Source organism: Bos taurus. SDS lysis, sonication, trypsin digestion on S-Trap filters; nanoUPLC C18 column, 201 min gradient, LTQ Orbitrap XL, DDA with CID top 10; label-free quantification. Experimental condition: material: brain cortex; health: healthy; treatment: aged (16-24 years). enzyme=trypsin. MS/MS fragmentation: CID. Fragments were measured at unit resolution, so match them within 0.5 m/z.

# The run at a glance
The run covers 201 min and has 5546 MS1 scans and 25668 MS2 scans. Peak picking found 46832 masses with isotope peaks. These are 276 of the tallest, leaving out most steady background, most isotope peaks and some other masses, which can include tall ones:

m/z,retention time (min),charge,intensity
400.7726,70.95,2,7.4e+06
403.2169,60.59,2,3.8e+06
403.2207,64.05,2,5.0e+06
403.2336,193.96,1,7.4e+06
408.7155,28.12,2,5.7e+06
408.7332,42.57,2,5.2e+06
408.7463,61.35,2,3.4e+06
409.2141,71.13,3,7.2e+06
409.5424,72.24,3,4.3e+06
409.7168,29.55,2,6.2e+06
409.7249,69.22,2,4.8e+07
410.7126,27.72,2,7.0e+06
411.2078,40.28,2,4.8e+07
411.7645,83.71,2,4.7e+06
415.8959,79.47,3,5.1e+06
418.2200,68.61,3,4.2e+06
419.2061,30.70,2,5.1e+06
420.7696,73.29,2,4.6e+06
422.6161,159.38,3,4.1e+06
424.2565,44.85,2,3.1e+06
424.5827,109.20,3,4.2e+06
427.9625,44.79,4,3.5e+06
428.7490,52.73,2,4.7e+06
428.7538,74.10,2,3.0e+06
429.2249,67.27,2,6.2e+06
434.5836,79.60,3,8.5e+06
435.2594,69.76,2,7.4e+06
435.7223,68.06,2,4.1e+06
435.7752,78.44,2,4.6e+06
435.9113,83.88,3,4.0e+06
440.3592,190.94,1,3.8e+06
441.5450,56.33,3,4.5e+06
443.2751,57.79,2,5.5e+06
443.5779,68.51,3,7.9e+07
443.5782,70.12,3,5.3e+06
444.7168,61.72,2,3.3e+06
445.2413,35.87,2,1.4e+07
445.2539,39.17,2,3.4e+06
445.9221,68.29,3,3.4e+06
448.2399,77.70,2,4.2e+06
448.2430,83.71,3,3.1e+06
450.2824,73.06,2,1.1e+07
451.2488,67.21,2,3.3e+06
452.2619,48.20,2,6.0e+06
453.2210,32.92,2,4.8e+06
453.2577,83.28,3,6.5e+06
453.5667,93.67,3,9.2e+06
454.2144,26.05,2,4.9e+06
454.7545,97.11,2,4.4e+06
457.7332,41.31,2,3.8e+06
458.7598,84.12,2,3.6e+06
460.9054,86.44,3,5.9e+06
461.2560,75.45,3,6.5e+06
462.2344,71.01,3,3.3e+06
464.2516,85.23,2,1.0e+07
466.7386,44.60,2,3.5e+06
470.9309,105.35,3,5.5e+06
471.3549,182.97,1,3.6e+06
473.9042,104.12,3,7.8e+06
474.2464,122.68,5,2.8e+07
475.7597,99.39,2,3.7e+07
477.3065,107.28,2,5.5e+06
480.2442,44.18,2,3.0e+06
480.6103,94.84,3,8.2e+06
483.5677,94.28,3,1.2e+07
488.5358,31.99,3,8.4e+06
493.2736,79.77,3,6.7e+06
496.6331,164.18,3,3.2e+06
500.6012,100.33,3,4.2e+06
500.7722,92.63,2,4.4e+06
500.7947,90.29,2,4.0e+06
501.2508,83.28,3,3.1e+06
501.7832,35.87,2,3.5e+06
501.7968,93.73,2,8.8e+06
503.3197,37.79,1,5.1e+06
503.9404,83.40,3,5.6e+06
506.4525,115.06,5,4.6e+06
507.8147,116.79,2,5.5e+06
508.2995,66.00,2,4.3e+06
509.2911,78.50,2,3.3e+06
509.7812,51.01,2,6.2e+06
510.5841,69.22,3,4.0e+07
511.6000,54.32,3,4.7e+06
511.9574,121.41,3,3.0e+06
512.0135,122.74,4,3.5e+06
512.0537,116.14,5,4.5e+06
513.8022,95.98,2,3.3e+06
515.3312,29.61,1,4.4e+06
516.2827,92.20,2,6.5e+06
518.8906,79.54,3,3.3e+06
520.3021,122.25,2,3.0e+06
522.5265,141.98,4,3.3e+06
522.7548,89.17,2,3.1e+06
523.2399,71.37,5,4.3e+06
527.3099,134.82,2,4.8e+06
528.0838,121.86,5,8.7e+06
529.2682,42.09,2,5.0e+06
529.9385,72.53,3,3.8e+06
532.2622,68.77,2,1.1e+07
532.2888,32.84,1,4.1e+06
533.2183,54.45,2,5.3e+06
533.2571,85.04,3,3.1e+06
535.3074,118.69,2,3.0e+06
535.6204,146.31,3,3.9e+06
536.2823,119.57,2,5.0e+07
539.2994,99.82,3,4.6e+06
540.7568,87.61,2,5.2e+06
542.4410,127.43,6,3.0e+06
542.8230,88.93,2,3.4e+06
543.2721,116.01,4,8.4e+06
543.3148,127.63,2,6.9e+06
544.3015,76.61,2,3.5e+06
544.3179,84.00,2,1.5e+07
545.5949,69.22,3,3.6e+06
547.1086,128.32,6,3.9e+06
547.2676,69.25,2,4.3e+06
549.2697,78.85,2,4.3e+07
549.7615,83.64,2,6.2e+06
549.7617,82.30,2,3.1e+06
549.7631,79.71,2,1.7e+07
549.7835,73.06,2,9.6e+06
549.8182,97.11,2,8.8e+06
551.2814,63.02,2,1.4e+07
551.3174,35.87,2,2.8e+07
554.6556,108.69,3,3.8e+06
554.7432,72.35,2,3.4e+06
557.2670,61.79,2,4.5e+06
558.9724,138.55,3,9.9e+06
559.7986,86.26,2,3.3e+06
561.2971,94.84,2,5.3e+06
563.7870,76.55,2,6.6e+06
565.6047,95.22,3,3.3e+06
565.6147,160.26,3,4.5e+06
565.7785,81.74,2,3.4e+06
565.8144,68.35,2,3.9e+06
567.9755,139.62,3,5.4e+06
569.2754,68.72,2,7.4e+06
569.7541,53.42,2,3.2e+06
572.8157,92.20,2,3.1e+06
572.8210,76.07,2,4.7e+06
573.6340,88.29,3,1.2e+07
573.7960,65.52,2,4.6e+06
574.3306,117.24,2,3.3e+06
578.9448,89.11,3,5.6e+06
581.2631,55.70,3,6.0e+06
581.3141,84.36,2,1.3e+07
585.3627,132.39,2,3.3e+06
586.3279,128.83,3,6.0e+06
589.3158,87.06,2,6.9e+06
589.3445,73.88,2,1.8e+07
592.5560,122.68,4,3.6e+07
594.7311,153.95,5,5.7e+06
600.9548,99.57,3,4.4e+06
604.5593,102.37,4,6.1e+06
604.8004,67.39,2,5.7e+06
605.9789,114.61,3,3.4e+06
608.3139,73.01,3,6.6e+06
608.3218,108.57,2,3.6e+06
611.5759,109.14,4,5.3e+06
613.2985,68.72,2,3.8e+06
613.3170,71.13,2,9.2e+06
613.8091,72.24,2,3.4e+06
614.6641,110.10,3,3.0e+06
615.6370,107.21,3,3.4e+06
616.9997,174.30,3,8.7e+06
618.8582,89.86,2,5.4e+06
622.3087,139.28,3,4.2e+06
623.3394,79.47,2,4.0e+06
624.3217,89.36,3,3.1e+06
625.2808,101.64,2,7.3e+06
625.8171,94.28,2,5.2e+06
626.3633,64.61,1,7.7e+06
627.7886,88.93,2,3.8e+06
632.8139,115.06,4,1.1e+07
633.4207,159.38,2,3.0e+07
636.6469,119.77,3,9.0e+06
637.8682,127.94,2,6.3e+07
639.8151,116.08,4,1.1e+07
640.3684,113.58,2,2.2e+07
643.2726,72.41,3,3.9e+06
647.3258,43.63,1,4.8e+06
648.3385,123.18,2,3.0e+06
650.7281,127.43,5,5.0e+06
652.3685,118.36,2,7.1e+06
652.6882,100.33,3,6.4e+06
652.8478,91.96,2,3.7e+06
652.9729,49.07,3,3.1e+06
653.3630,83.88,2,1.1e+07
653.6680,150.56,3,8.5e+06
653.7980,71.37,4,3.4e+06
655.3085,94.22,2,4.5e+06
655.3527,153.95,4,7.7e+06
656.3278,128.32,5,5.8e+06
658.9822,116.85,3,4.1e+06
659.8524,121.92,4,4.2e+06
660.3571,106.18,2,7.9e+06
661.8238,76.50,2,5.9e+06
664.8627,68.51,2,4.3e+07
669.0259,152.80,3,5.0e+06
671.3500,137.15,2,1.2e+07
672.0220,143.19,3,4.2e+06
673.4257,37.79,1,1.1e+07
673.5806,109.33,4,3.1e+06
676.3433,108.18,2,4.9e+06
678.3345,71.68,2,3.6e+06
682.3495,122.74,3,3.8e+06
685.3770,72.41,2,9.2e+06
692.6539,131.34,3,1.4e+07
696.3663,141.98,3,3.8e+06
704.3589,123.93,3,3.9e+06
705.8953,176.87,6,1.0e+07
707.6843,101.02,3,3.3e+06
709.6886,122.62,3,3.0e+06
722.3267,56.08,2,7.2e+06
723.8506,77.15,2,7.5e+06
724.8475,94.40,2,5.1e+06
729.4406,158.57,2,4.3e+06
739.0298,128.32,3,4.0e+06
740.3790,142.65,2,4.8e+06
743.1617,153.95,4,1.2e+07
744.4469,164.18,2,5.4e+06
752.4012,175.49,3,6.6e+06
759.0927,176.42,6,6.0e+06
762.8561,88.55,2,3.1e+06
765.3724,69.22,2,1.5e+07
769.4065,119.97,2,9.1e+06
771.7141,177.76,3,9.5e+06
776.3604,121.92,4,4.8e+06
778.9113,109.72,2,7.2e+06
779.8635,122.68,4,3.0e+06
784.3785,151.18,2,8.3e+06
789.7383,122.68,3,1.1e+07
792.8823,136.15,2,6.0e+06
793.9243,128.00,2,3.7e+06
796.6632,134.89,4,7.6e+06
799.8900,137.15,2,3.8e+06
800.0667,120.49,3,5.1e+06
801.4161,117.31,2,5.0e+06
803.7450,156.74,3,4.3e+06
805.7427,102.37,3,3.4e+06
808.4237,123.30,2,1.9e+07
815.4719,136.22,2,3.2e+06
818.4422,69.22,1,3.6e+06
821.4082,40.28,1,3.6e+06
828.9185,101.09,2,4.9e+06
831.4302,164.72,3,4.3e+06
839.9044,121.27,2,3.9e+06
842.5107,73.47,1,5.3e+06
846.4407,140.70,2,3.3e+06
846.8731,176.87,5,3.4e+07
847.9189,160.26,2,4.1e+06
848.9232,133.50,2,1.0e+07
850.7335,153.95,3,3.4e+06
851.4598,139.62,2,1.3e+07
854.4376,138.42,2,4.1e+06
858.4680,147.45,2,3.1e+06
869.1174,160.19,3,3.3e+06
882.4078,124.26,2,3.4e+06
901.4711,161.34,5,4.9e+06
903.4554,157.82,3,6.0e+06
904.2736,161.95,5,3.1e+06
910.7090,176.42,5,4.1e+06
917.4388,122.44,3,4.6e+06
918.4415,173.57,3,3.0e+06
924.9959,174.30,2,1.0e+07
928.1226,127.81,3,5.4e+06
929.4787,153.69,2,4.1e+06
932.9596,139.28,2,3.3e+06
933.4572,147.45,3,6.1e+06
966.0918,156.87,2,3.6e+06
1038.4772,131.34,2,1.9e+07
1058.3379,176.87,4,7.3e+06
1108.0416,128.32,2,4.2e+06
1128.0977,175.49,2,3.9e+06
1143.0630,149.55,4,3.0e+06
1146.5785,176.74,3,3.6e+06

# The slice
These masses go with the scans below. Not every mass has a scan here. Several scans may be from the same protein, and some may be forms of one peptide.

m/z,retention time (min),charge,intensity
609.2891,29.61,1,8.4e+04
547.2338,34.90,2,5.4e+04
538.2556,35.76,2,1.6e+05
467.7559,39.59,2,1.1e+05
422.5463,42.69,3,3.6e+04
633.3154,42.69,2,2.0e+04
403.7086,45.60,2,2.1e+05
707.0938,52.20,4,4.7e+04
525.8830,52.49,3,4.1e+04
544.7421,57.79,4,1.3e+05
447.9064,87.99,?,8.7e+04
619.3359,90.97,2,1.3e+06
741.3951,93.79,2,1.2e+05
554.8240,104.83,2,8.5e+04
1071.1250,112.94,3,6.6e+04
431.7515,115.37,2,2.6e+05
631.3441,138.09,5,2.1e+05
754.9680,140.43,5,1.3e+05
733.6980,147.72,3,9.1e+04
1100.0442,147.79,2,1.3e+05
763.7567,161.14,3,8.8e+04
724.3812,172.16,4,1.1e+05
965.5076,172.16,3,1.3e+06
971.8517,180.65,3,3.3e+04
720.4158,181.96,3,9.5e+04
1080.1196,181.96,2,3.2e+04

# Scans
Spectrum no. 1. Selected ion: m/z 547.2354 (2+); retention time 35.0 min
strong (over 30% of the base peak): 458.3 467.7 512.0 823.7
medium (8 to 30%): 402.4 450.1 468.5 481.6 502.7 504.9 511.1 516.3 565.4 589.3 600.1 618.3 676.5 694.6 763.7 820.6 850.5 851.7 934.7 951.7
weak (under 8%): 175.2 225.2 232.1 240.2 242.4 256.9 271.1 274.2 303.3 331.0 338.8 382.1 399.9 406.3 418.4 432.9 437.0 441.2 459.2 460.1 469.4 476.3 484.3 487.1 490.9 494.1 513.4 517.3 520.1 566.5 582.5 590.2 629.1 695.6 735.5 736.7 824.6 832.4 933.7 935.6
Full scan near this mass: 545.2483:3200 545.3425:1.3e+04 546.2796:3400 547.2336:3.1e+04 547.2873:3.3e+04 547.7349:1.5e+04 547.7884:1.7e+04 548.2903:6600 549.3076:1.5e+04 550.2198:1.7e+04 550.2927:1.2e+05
Proposed sequence: TGN(+0.98)GSSMPEGR
Certainty: highly likely
Competing matches: -
Ion assignments: 175.2 (y1) | 232.1 (y2) | 458.3 (y4) | 589.3 (y5) | 676.5 (y6) | 763.7 (y7) | 820.6 (y8) | 274.2 (b3) | 418.4 (b5) | 441.2 (y4-NH3) | 618.3 (b7-H2O) | 303.3 (a4) | 459.2 (y4 13C) | 590.2 (y5 13C)

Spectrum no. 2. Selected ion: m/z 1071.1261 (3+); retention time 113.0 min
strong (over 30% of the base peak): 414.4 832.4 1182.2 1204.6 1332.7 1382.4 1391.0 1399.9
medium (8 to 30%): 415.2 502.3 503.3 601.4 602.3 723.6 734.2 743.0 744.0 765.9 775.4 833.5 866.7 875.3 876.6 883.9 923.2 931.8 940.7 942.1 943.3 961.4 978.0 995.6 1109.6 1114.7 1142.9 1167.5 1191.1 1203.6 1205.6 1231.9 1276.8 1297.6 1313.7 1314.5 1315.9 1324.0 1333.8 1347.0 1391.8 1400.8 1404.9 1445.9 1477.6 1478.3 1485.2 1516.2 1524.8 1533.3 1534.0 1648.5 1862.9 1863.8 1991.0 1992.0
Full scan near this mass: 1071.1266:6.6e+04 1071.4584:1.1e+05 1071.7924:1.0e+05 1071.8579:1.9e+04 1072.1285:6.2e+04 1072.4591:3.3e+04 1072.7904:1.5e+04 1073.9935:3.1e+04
Proposed sequence: QEFDVMEDHAQGDYTLQDQEGDMDPGLK
Certainty: almost certain
Competing matches: -
Ion assignments: 414.4 (y4) | 775.4 (y7) | 832.4 (y8) | 961.4 (y9) | 1204.6 (y11) | 1332.7 (y12) | 1445.9 (y13) | 723.6 (y13++) | 1109.6 (y20++) | 1167.5 (y21++) | 1231.9 (y22++) | 1347.0 (y24++) | 1477.6 (y26++) | 883.9 (b15++) | 940.7 (b16++) | 1276.8 (b22++) | 1399.9 (b24++) | 502.3 (b4-H2O) | 503.3 (b4-NH3) | 601.4 (b5-H2O) | 995.6 (b17-H2O++) | 1533.3 (b27++ or y27-H2O++) | 415.2 (y4 13C) | 1205.6 (y11 13C) | 1333.8 (y12 13C)

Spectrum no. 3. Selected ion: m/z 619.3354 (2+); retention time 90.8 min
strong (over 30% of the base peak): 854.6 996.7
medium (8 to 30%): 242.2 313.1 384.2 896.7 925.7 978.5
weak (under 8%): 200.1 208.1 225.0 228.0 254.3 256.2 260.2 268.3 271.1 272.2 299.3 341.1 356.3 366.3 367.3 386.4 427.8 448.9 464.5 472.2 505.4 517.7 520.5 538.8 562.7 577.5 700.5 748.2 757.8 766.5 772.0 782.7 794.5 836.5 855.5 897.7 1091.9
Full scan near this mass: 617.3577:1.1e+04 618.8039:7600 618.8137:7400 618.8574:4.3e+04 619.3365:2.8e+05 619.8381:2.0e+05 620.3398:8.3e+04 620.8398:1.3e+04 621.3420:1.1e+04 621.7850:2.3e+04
Proposed sequence: LQAAPGPMPDLK
Certainty: almost certain
Competing matches: -
Ion assignments: 260.2 (y2) | 472.2 (y4) | 700.5 (y6) | 854.6 (y8) | 925.7 (y9) | 996.7 (y10) | 242.2 (b2) | 313.1 (b3) | 384.2 (b4) | 766.5 (b8) | 978.5 (b10) | 1091.9 (b11) | 836.5 (y8-H2O) | 367.3 (b4-NH3) | 356.3 (a4) | 855.5 (y8 13C)

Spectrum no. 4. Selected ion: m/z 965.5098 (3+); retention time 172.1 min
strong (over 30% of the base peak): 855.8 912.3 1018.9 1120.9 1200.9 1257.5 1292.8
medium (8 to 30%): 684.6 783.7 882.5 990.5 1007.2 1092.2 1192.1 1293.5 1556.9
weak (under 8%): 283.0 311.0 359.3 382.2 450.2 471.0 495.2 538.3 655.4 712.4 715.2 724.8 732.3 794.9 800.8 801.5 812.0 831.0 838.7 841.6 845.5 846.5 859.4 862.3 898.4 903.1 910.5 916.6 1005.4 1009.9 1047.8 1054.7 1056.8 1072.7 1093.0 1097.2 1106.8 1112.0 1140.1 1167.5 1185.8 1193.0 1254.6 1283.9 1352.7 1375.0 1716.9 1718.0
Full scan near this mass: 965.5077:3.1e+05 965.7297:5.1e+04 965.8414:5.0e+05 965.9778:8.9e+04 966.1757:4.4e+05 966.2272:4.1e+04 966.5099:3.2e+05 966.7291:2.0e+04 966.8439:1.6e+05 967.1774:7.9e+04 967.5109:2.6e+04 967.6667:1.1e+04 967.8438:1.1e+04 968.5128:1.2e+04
Proposed sequence: FYALC(+57.02)GFGGVLSC(+57.02)GLTHTAVVPLDLVK
Certainty: almost certain
Competing matches: -
Ion assignments: 359.3 (y3) | 684.6 (y6) | 783.7 (y7) | 882.5 (y8) | 1054.7 (y10) | 1292.8 (y12) | 732.3 (y14++) | 812.0 (y15++) | 855.8 (y16++) | 912.3 (y17++) | 990.5 (y19++) | 1018.9 (y20++) | 1092.2 (y21++) | 1120.9 (y22++) | 1200.9 (y23++) | 1257.5 (y24++) | 382.2 (b3) | 495.2 (b4) | 655.4 (b5) | 712.4 (b6) | 859.4 (b7) | 916.6 (b8) | 1072.7 (b10) | 1185.8 (b11) | 1007.2 (b19++) | 1056.8 (b20++) | 841.6 (b7-H2O) | 898.4 (b8-H2O) | 1254.6 (b12-H2O) | 1097.2 (b21-H2O++)

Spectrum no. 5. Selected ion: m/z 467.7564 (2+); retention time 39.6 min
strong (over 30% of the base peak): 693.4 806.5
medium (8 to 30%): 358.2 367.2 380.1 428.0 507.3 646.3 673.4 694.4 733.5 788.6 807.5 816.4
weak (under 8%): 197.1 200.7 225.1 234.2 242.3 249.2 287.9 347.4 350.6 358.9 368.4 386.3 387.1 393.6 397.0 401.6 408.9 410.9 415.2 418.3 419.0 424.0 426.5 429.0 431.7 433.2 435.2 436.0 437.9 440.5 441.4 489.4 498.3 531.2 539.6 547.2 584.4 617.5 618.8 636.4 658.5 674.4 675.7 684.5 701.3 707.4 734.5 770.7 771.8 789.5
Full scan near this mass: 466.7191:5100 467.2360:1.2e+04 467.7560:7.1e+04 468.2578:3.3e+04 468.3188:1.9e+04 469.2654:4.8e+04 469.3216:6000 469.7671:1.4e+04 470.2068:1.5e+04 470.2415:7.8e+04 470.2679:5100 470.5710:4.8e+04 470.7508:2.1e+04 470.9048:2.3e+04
Proposed sequence: KLGEC(+57.02)ISK
Certainty: almost certain
Competing matches: -
Ion assignments: 234.2 (y2) | 507.3 (y4) | 636.4 (y5) | 693.4 (y6) | 806.5 (y7) | 242.3 (b2) | 701.3 (b6) | 788.6 (b7) | 489.4 (y4-H2O) | 684.5 (b6-NH3) | 673.4 (a6) | 694.4 (y6 13C) | 807.5 (y7 13C)

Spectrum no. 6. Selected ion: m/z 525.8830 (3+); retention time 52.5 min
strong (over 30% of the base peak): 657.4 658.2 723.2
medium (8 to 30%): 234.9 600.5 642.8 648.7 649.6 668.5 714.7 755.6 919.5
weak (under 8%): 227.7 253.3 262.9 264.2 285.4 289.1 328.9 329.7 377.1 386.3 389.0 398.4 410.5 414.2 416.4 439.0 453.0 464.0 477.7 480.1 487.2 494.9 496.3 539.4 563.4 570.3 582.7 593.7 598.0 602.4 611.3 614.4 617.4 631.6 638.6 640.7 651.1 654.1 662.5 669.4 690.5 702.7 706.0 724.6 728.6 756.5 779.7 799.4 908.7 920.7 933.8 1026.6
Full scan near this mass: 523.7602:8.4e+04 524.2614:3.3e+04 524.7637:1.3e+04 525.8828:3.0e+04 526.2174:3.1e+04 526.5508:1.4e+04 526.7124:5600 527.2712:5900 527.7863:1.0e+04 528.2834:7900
Proposed sequence: MMNGSHYSYSENR
Certainty: almost certain
Competing matches: -
Ion assignments: 289.1 (y2) | 668.5 (y5) | 755.6 (y6) | 600.5 (y10++) | 657.4 (y11++) | 723.2 (y12++) | 262.9 (b2) | 377.1 (b3) | 658.2 (b6) | 329.7 (b6++) | 487.2 (y4-H2O) | 234.9 (a2) | 648.7 (y11-NH3++ or y11-H2O++) | 669.4 (y5 13C) | 756.5 (y6 13C)

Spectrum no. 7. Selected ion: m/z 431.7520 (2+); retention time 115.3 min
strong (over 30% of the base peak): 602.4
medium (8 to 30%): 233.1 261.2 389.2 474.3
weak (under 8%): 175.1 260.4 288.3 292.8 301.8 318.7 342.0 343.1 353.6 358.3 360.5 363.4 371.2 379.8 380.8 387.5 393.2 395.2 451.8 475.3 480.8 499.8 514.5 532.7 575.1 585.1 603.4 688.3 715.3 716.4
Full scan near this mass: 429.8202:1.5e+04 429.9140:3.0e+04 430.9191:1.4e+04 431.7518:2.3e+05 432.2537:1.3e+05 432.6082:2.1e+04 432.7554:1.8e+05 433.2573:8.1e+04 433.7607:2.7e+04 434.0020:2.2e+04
Proposed sequence: M(+15.99)LGRTLR
Certainty: almost certain
Competing matches: -
Ion assignments: 175.1 (y1) | 288.3 (y2) | 389.2 (y3) | 602.4 (y5) | 301.8 (y5++) | 261.2 (b2) | 474.3 (b4) | 292.8 (y5-H2O++) | 233.1 (a2) | 475.3 (b4 13C) | 603.4 (y5 13C)

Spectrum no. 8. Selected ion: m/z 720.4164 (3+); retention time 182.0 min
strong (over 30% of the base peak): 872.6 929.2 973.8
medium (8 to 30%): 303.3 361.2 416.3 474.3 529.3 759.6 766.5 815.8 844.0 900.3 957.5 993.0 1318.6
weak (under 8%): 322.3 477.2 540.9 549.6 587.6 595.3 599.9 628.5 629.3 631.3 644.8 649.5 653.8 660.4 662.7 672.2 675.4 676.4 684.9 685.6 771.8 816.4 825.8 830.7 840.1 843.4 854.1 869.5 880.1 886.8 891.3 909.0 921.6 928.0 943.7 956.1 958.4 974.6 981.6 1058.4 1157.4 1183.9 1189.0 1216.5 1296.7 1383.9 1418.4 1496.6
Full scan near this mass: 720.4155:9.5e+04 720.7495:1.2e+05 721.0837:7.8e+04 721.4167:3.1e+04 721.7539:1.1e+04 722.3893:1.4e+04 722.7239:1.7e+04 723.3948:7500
Proposed sequence: NVFISPLSISSALAMVLLGAR
Certainty: almost certain
Competing matches: -
Ion assignments: 303.3 (y3) | 416.3 (y4) | 529.3 (y5) | 628.5 (y6) | 759.6 (y7) | 943.7 (y9) | 900.3 (y18++) | 973.8 (y19++) | 361.2 (b3) | 474.3 (b4) | 766.5 (b15++) | 815.8 (b16++) | 872.6 (b17++) | 929.2 (b18++) | 957.5 (b19++) | 993.0 (b20++)

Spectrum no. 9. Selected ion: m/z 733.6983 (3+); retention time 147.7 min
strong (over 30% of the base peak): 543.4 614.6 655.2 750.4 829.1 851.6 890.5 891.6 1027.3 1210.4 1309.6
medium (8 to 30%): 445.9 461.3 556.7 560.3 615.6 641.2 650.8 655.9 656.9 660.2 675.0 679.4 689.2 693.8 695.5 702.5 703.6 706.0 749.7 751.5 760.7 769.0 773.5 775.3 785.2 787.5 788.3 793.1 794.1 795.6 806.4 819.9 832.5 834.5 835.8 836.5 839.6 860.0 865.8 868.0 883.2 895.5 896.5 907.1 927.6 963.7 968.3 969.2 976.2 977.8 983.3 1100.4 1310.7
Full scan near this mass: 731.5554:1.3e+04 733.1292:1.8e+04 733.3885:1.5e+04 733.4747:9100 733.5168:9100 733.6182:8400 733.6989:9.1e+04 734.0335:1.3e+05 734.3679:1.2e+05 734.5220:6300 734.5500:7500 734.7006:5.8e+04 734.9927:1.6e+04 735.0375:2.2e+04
Proposed sequence: FVC(+57.02)MLVTEDDVFEAPTVVK
Certainty: almost certain
Competing matches: -
Ion assignments: 543.4 (y5) | 614.6 (y6) | 890.5 (y8) | 675.0 (y12++) | 750.4 (b6) | 851.6 (b7) | 1210.4 (b10) | 1309.6 (b11) | 655.2 (b11++) | 829.1 (b14++) | 977.8 (b17++) | 1027.3 (b18++) | 615.6 (y6 13C) | 751.5 (b6 13C) | 891.6 (y8 13C) | 1310.7 (b11 13C)

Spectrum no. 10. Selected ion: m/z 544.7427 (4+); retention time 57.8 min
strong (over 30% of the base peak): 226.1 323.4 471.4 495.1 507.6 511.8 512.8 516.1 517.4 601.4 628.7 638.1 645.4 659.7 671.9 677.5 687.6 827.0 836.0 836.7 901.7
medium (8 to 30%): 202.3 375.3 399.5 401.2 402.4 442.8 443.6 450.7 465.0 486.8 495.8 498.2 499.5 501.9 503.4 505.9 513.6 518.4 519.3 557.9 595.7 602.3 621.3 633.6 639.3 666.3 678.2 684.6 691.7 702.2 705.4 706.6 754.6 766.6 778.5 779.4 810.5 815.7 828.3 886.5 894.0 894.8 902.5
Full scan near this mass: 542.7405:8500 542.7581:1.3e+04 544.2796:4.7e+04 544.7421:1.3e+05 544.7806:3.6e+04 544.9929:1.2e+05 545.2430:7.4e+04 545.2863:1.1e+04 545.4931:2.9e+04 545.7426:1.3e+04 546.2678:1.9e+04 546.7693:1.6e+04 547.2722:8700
Proposed sequence: DKMMN(+0.98)GSHYSYSENRVEK
Certainty: highly likely
Competing matches: -
Ion assignments: 645.4 (y5) | 323.4 (y5++) | 512.8 (y8++) | 638.1 (y10++) | 471.4 (y11+++) | 778.5 (y13++) | 836.0 (y14++) | 621.3 (b5) | 678.2 (b6) | 766.6 (b13++) | 677.5 (b17+++) | 226.1 (b2-H2O) | 375.3 (y3 or b3) | 601.4 (y15+++ or b15+++) | 901.7 (y15++ or b15++)

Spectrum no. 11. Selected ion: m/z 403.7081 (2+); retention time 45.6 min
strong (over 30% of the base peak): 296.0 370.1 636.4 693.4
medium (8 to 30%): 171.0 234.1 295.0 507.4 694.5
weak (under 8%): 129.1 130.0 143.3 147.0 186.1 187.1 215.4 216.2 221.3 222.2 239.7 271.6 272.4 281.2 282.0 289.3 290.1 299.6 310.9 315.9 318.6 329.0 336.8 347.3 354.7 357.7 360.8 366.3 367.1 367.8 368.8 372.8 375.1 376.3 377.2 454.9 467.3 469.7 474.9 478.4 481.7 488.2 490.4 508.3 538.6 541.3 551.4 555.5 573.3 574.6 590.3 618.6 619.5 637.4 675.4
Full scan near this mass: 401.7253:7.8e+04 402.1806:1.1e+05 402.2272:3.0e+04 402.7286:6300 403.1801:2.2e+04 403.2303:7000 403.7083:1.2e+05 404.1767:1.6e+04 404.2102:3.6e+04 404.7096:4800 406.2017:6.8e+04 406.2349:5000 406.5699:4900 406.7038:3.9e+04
Against scan 5, this peptide measures about 128.10 Da lighter. Recurring here: scan 5's y2, y4, y5 and y6. Shifted by that mass: that scan's b6 to 573.3 (b5 here).
Proposed sequence: LGEC(+57.02)ISK
Certainty: almost certain
Competing matches: -
Ion assignments: 234.1 (y2) | 347.3 (y3) | 507.4 (y4) | 636.4 (y5) | 693.4 (y6) | 171.0 (b2) | 573.3 (b5) | 216.2 (y2-H2O) | 675.4 (y6-H2O) | 508.3 (y4 13C) | 637.4 (y5 13C) | 694.5 (y6 13C)

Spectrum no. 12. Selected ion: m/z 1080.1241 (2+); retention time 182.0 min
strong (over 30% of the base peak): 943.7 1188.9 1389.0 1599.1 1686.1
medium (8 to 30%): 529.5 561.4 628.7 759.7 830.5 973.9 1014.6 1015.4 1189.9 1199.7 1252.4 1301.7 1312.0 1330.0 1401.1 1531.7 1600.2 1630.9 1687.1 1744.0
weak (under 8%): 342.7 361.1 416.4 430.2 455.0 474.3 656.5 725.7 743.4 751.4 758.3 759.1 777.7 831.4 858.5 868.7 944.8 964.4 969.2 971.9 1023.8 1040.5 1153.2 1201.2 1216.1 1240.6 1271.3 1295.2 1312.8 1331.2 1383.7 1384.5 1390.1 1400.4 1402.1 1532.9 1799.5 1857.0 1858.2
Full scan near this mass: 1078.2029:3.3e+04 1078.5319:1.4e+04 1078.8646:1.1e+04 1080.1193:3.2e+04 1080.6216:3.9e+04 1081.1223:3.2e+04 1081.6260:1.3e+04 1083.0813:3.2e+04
The same neutral mass as scan 8, in a different charge state and at about the same time. Shared peaks include that scan's b4, y4, y5, y6, y7, y9 and y19++.
Proposed sequence: NVFISPLSISSALAMVLLGAR
Certainty: almost certain
Competing matches: -
Ion assignments: 416.4 (y4) | 529.5 (y5) | 628.7 (y6) | 759.7 (y7) | 943.7 (y9) | 1014.6 (y10) | 1188.9 (y12) | 1301.7 (y13) | 1389.0 (y14) | 1599.1 (y16) | 1686.1 (y17) | 973.9 (y19++) | 474.3 (b4) | 561.4 (b5) | 858.5 (b8) | 971.9 (b9) | 1330.0 (b13) | 1401.1 (b14) | 1531.7 (b15) | 1630.9 (b16) | 1744.0 (b17) | 1857.0 (b18) | 1199.7 (b12-NH3) | 1312.0 (b13-H2O) | 1383.7 (b14-NH3) | 830.5 (y8 or a8) | 944.8 (y9 13C) | 1189.9 (y12 13C) | 1390.1 (y14 13C) | 1402.1 (b14 13C) | 1600.2 (y16 13C) | 1687.1 (y17 13C) | 1858.2 (b18 13C)

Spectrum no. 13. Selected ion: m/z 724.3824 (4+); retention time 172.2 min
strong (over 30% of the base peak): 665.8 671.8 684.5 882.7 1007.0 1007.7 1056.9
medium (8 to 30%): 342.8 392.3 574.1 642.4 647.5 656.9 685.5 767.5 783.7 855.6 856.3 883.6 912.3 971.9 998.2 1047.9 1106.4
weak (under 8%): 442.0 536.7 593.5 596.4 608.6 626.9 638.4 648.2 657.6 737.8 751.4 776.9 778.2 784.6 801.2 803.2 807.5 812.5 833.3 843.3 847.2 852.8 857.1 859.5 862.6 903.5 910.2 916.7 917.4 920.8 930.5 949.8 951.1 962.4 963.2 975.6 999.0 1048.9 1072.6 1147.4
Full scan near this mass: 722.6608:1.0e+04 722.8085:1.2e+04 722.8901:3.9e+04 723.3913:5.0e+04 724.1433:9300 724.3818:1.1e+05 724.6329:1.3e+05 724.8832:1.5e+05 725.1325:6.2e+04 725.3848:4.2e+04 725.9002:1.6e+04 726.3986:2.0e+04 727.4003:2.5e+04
Same neutral mass as scan 4, in a different charge state and at about the same time. The peaks in common include scan 4's b10, b19++, b20++, y6, y7, y8, y16++ and y17++.
Proposed sequence: FYALC(+57.02)GFGGVLSC(+57.02)GLTHTAVVPLDLVK
Certainty: highly likely
Competing matches: -
Ion assignments: 684.5 (y6) | 342.8 (y6++) | 783.7 (y7) | 392.3 (y7++) | 882.7 (y8) | 855.6 (y16++) | 912.3 (y17++) | 859.5 (b7) | 1072.6 (b10) | 971.9 (b18++) | 1007.0 (b19++) | 1056.9 (b20++) | 1106.4 (b21++) | 998.2 (b19-H2O++) | 1047.9 (b20-H2O++) | 685.5 (y6 13C) | 784.6 (y7 13C) | 883.6 (y8 13C)

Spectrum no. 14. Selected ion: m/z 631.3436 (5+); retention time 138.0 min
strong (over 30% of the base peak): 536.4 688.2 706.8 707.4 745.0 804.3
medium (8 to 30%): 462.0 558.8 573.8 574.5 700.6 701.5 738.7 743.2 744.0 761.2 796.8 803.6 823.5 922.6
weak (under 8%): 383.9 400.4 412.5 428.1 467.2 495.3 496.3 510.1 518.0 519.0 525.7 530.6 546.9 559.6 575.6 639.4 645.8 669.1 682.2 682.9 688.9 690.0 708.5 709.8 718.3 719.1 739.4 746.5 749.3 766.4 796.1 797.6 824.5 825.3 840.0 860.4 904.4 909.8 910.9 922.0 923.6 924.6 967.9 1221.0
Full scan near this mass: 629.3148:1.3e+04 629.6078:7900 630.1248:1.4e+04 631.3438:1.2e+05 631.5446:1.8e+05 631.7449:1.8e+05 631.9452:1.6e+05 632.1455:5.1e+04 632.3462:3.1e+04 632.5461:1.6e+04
Proposed sequence: IAGDAPLQGVLGGALTIPC(+57.02)HVHYLRPSPSR
Certainty: highly likely
Competing matches: -
Ion assignments: 803.6 (y13++) | 688.2 (y18+++) | 706.8 (y19+++) | 796.8 (y22+++) | 766.4 (b8) | 823.5 (b9) | 922.6 (b10) | 462.0 (b10++) | 738.7 (y20-H2O+++ or y20-NH3+++) | 923.6 (b10 13C)

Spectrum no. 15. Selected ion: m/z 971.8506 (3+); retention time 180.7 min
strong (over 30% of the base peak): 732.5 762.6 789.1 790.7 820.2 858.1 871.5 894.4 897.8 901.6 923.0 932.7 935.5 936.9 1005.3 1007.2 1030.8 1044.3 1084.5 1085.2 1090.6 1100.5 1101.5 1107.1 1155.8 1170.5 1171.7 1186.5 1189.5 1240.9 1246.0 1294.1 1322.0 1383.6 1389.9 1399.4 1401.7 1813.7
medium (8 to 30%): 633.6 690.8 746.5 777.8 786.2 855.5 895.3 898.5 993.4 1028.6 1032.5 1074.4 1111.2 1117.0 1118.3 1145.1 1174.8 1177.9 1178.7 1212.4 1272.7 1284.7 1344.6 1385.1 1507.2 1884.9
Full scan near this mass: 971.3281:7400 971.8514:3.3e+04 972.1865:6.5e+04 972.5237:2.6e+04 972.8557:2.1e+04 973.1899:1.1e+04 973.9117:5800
Proposed sequence: (-17.03)-QIVEILTAYASAVGIGTTQVQQQEGLGR
Certainty: highly likely
Competing matches: -
Ion assignments: 1344.6 (y12) | 1401.7 (y13) | 871.5 (y17++) | 1032.5 (y20++) | 1118.3 (y22++) | 1174.8 (y23++) | 898.5 (y8-NH3)

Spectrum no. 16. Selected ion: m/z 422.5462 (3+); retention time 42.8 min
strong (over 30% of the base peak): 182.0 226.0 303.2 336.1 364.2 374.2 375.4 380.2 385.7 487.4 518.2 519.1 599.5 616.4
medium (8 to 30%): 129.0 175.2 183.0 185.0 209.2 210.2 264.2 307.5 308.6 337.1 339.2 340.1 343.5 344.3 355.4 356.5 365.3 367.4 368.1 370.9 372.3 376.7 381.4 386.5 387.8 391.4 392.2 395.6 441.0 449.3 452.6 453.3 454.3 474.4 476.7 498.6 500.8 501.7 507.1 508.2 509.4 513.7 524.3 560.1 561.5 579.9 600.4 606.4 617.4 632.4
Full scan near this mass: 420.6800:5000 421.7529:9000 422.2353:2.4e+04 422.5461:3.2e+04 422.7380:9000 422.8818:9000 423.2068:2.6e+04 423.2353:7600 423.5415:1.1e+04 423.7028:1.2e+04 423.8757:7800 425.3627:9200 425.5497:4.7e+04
Proposed sequence: SKSESDASLDVK
Certainty: highly likely
Competing matches: -
Ion assignments: 474.4 (y4) | 561.5 (y5) | 632.4 (y6) | 374.2 (y7++) | 303.2 (b3) | 453.3 (b9++)

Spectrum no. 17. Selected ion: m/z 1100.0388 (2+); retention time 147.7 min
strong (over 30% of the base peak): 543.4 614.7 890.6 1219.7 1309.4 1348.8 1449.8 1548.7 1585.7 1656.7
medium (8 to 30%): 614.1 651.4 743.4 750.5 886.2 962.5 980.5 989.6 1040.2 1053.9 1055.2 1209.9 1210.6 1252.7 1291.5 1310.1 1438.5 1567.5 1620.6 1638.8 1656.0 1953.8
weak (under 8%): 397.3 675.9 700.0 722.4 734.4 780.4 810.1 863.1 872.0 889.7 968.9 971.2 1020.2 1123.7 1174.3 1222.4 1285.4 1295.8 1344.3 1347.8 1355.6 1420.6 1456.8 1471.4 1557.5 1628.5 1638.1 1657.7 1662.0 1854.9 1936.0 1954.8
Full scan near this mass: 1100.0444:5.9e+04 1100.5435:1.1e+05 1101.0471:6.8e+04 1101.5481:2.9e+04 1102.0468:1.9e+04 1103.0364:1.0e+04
The same neutral mass as scan 9, in a different charge state and at about the same time. The peaks in common include scan 9's b6, b10, b11, y5, y6 and y8.
Proposed sequence: FVC(+57.02)MLVTEDDVFEAPTVVK
Certainty: almost certain
Competing matches: -
Ion assignments: 543.4 (y5) | 614.7 (y6) | 743.4 (y7) | 890.6 (y8) | 989.6 (y9) | 1219.7 (y11) | 1348.8 (y12) | 1449.8 (y13) | 1548.7 (y14) | 1662.0 (y15) | 651.4 (b5) | 750.5 (b6) | 980.5 (b8) | 1210.6 (b10) | 1309.4 (b11) | 1456.8 (b12) | 1585.7 (b13) | 1656.7 (b14) | 1854.9 (b16) | 1953.8 (b17) | 962.5 (b8-H2O) | 1291.5 (b11-H2O) | 1438.5 (b12-H2O) | 1638.8 (b14-H2O) | 722.4 (a6) | 1657.7 (b14 13C) | 1954.8 (b17 13C)

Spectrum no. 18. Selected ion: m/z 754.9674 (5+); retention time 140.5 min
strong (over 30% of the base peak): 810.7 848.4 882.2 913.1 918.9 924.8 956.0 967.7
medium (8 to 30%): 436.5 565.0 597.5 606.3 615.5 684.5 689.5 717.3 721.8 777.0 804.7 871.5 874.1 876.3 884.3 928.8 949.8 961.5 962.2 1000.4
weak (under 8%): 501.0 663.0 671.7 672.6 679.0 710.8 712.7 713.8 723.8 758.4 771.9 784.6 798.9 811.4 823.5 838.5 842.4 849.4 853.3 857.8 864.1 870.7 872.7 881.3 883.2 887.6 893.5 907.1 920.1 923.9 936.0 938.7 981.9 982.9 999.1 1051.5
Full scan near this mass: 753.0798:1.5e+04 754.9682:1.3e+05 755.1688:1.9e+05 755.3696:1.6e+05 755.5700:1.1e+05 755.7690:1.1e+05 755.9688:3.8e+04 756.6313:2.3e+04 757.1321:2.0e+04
Proposed sequence: IGHSYAEIEQTITLDHSEGFSVLQEELC(+57.02)TAQHK
Certainty: highly likely
Competing matches: -
Ion assignments: 874.1 (y15++) | 938.7 (y16++) | 777.0 (y20+++) | 810.7 (y21+++) | 848.4 (y22+++) | 882.2 (y23+++) | 924.8 (y24+++) | 967.7 (y25+++) | 758.4 (b7) | 871.5 (b8) | 436.5 (b8++) | 1000.4 (b9) | 565.0 (b10++) | 615.5 (b11++)

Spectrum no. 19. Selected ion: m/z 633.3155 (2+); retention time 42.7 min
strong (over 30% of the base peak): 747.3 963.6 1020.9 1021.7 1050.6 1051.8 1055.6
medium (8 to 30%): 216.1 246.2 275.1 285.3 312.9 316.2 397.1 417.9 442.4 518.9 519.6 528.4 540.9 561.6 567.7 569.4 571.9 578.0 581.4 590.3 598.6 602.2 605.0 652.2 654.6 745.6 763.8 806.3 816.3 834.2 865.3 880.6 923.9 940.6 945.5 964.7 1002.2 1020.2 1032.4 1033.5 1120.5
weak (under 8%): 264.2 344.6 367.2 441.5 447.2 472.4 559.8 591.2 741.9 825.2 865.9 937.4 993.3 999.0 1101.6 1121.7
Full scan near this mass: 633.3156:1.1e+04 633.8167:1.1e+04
Proposed sequence: SKSESDASLDVK
Certainty: almost certain
Competing matches: -
Ion assignments: 246.2 (y2) | 747.3 (y7) | 834.2 (y8) | 417.9 (y8++) | 963.6 (y9) | 1050.6 (y10) | 216.1 (b2) | 945.5 (y9-H2O) | 1032.4 (y10-H2O) | 285.3 (b3-H2O) | 1101.6 (b11-H2O) | 275.1 (a3) | 964.7 (y9 13C) | 1033.5 (y10-H2O 13C)

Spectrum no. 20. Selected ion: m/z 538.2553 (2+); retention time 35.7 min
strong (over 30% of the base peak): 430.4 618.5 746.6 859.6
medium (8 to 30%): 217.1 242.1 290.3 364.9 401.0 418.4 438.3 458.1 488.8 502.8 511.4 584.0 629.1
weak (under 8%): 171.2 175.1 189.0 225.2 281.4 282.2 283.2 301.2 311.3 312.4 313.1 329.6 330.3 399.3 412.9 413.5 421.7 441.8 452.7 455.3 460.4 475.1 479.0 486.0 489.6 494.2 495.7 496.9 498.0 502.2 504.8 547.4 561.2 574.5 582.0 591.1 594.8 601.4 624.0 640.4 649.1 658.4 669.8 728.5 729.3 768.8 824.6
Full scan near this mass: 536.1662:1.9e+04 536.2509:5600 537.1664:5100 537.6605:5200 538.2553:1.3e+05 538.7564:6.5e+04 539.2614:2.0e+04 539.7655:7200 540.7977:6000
Proposed sequence: SEIQAEQDR
Certainty: almost certain
Competing matches: -
Ion assignments: 175.1 (y1) | 290.3 (y2) | 418.4 (y3) | 547.4 (y4) | 618.5 (y5) | 746.6 (y6) | 859.6 (y7) | 430.4 (y7++) | 217.1 (b2) | 330.3 (b3) | 658.4 (b6) | 601.4 (y5-NH3) | 728.5 (y6-H2O) | 364.9 (y6-H2O++) | 312.4 (b3-H2O) | 511.4 (b5-H2O) | 640.4 (b6-H2O)

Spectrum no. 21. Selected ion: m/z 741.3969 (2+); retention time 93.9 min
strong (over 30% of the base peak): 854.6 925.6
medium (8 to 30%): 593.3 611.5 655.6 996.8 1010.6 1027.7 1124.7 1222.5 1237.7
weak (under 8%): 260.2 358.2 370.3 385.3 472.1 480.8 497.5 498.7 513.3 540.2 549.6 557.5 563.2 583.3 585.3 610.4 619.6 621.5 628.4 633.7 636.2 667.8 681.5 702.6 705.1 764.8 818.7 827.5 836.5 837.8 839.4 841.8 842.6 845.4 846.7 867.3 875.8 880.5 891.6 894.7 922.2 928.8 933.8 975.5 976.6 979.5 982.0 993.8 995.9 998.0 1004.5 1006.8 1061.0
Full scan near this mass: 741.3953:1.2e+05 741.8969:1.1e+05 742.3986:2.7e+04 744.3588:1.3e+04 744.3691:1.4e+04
Against scan 3, this peptide measures about 244.12 Da heavier. The peaks in common include scan 3's y2, y8, y9 and y10. Shifted by that mass: that scan's b3 to 557.5 (b5 here), b4 to 628.4 (b6 here), b8 to 1010.6 (b10 here), b10 to 1222.5 (b12 here).
Proposed sequence: SR(+0.98)LQAAPGPMPDLK
Certainty: highly likely
Competing matches: -
Ion assignments: 260.2 (y2) | 854.6 (y8) | 925.6 (y9) | 996.8 (y10) | 1124.7 (y11) | 1237.7 (y12) | 557.5 (b5) | 628.4 (b6) | 1010.6 (b10) | 1222.5 (b12) | 836.5 (y8-H2O) | 610.4 (b6-H2O) | 611.5 (b6-NH3) | 998.0 (y10 13C)

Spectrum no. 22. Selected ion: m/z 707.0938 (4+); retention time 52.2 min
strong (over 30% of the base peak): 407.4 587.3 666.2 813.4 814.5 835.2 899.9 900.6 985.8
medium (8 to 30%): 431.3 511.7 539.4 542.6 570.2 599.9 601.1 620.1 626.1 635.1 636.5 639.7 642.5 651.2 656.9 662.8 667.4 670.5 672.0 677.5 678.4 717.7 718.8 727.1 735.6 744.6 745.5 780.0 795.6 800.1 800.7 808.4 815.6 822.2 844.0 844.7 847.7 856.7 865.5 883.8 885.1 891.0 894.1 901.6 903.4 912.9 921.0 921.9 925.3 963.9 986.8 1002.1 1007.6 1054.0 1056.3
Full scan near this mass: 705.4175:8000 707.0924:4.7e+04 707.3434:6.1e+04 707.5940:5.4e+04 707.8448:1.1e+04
Proposed sequence: KSEEQIGETHETTKLETAPESHSEK
Certainty: almost certain
Competing matches: -
Ion assignments: 587.3 (y5) | 813.4 (y7) | 407.4 (y7++) | 985.8 (y9) | 678.4 (y12++) | 844.0 (y15++) | 1056.3 (y19++) | 899.9 (y24+++) | 635.1 (b11++) | 800.1 (b14++) | 856.7 (b15++) | 921.0 (b16++) | 814.5 (y7 13C) | 986.8 (y9 13C)

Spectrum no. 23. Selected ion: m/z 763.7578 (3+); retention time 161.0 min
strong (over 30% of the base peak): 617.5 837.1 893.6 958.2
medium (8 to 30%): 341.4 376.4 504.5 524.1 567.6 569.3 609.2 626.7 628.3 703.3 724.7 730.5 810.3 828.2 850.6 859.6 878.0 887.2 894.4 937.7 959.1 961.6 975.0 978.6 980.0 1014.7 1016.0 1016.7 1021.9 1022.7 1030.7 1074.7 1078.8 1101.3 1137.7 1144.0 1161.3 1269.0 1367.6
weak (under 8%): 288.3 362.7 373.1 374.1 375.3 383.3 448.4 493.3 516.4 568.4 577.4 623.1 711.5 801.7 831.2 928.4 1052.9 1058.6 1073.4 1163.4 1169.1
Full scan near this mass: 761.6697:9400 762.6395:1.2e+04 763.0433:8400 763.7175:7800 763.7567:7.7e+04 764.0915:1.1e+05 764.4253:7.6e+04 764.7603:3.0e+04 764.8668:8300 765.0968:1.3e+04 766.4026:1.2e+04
Proposed sequence: LFEKPLDPQSIYQLIEISR
Certainty: highly likely
Competing matches: -
Ion assignments: 504.5 (y4) | 617.5 (y5) | 730.5 (y6) | 1021.9 (y8) | 1269.0 (b11) | 837.1 (b14++) | 893.6 (b15++) | 958.2 (b16++) | 1014.7 (b17++) | 711.5 (b6-NH3) | 1137.7 (b10-H2O) | 828.2 (b14-H2O++)

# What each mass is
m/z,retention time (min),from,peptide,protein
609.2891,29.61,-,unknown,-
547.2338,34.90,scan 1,TGN(+0.98)GSSMPEGR,CAMK2G
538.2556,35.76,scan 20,SEIQAEQDR,IMMT
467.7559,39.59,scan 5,KLGEC(+57.02)ISK,ALCAM
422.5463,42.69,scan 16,SKSESDASLDVK,ANK2
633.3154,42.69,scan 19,SKSESDASLDVK,ANK2
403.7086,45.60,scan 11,LGEC(+57.02)ISK,ALCAM
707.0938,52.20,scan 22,KSEEQIGETHETTKLETAPESHSEK,ANK2
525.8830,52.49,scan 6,MMNGSHYSYSENR,PARK7
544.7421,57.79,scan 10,DKMMN(+0.98)GSHYSYSENRVEK,PARK7
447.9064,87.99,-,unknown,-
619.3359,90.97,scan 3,LQAAPGPMPDLK,MAPT
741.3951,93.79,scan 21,SR(+0.98)LQAAPGPMPDLK,MAPT
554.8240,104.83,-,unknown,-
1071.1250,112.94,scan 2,QEFDVMEDHAQGDYTLQDQEGDMDPGLK,MAPT
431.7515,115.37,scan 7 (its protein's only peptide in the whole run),M(+15.99)LGRTLR,QRSL1 (rests on one peptide)
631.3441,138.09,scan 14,IAGDAPLQGVLGGALTIPC(+57.02)HVHYLRPSPSR,BCAN
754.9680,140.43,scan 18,IGHSYAEIEQTITLDHSEGFSVLQEELC(+57.02)TAQHK,ANK2
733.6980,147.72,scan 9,FVC(+57.02)MLVTEDDVFEAPTVVK,ALCAM
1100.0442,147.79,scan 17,FVC(+57.02)MLVTEDDVFEAPTVVK,ALCAM
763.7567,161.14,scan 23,LFEKPLDPQSIYQLIEISR,SCG2
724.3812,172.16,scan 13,FYALC(+57.02)GFGGVLSC(+57.02)GLTHTAVVPLDLVK,a variant or close relative of SLC25A3
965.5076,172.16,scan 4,FYALC(+57.02)GFGGVLSC(+57.02)GLTHTAVVPLDLVK,a variant or close relative of SLC25A3
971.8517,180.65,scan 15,(-17.03)-QIVEILTAYASAVGIGTTQVQQQEGLGR,IMMT
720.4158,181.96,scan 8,NVFISPLSISSALAMVLLGAR,a variant or close relative of SERPINB6
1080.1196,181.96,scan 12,NVFISPLSISSALAMVLLGAR,a variant or close relative of SERPINB6

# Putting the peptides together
- Scans 2, 3 and 21: 3 peptides of Microtubule-associated protein tau (MAPT, P29172). These scans cover residues 6-33 and 248-261 of its 448 residues.
- Scans 5, 9, 11 and 17: 3 peptides of CD166 antigen (ALCAM, Q9BH13). These scans cover residues 111-129 and 153-160 of its 583 residues.
- Scans 6 and 10: 2 peptides of Parkinson disease protein 7 homolog (PARK7, Q5E946). These scans cover residues 131-148 of its 189 residues.
- Scans 15 and 20: 2 peptides of MICOS complex subunit MIC60 (IMMT, A7E3V3). These scans cover residues 442-450 and 720-747 of its 749 residues.
- Scans 16, 18, 19 and 22: 3 peptides of Ankyrin 2 (ANK2, A0AAA9T728). These scans cover residues 2301-2325, 3433-3444 and 3704-3736 of its 4179 residues.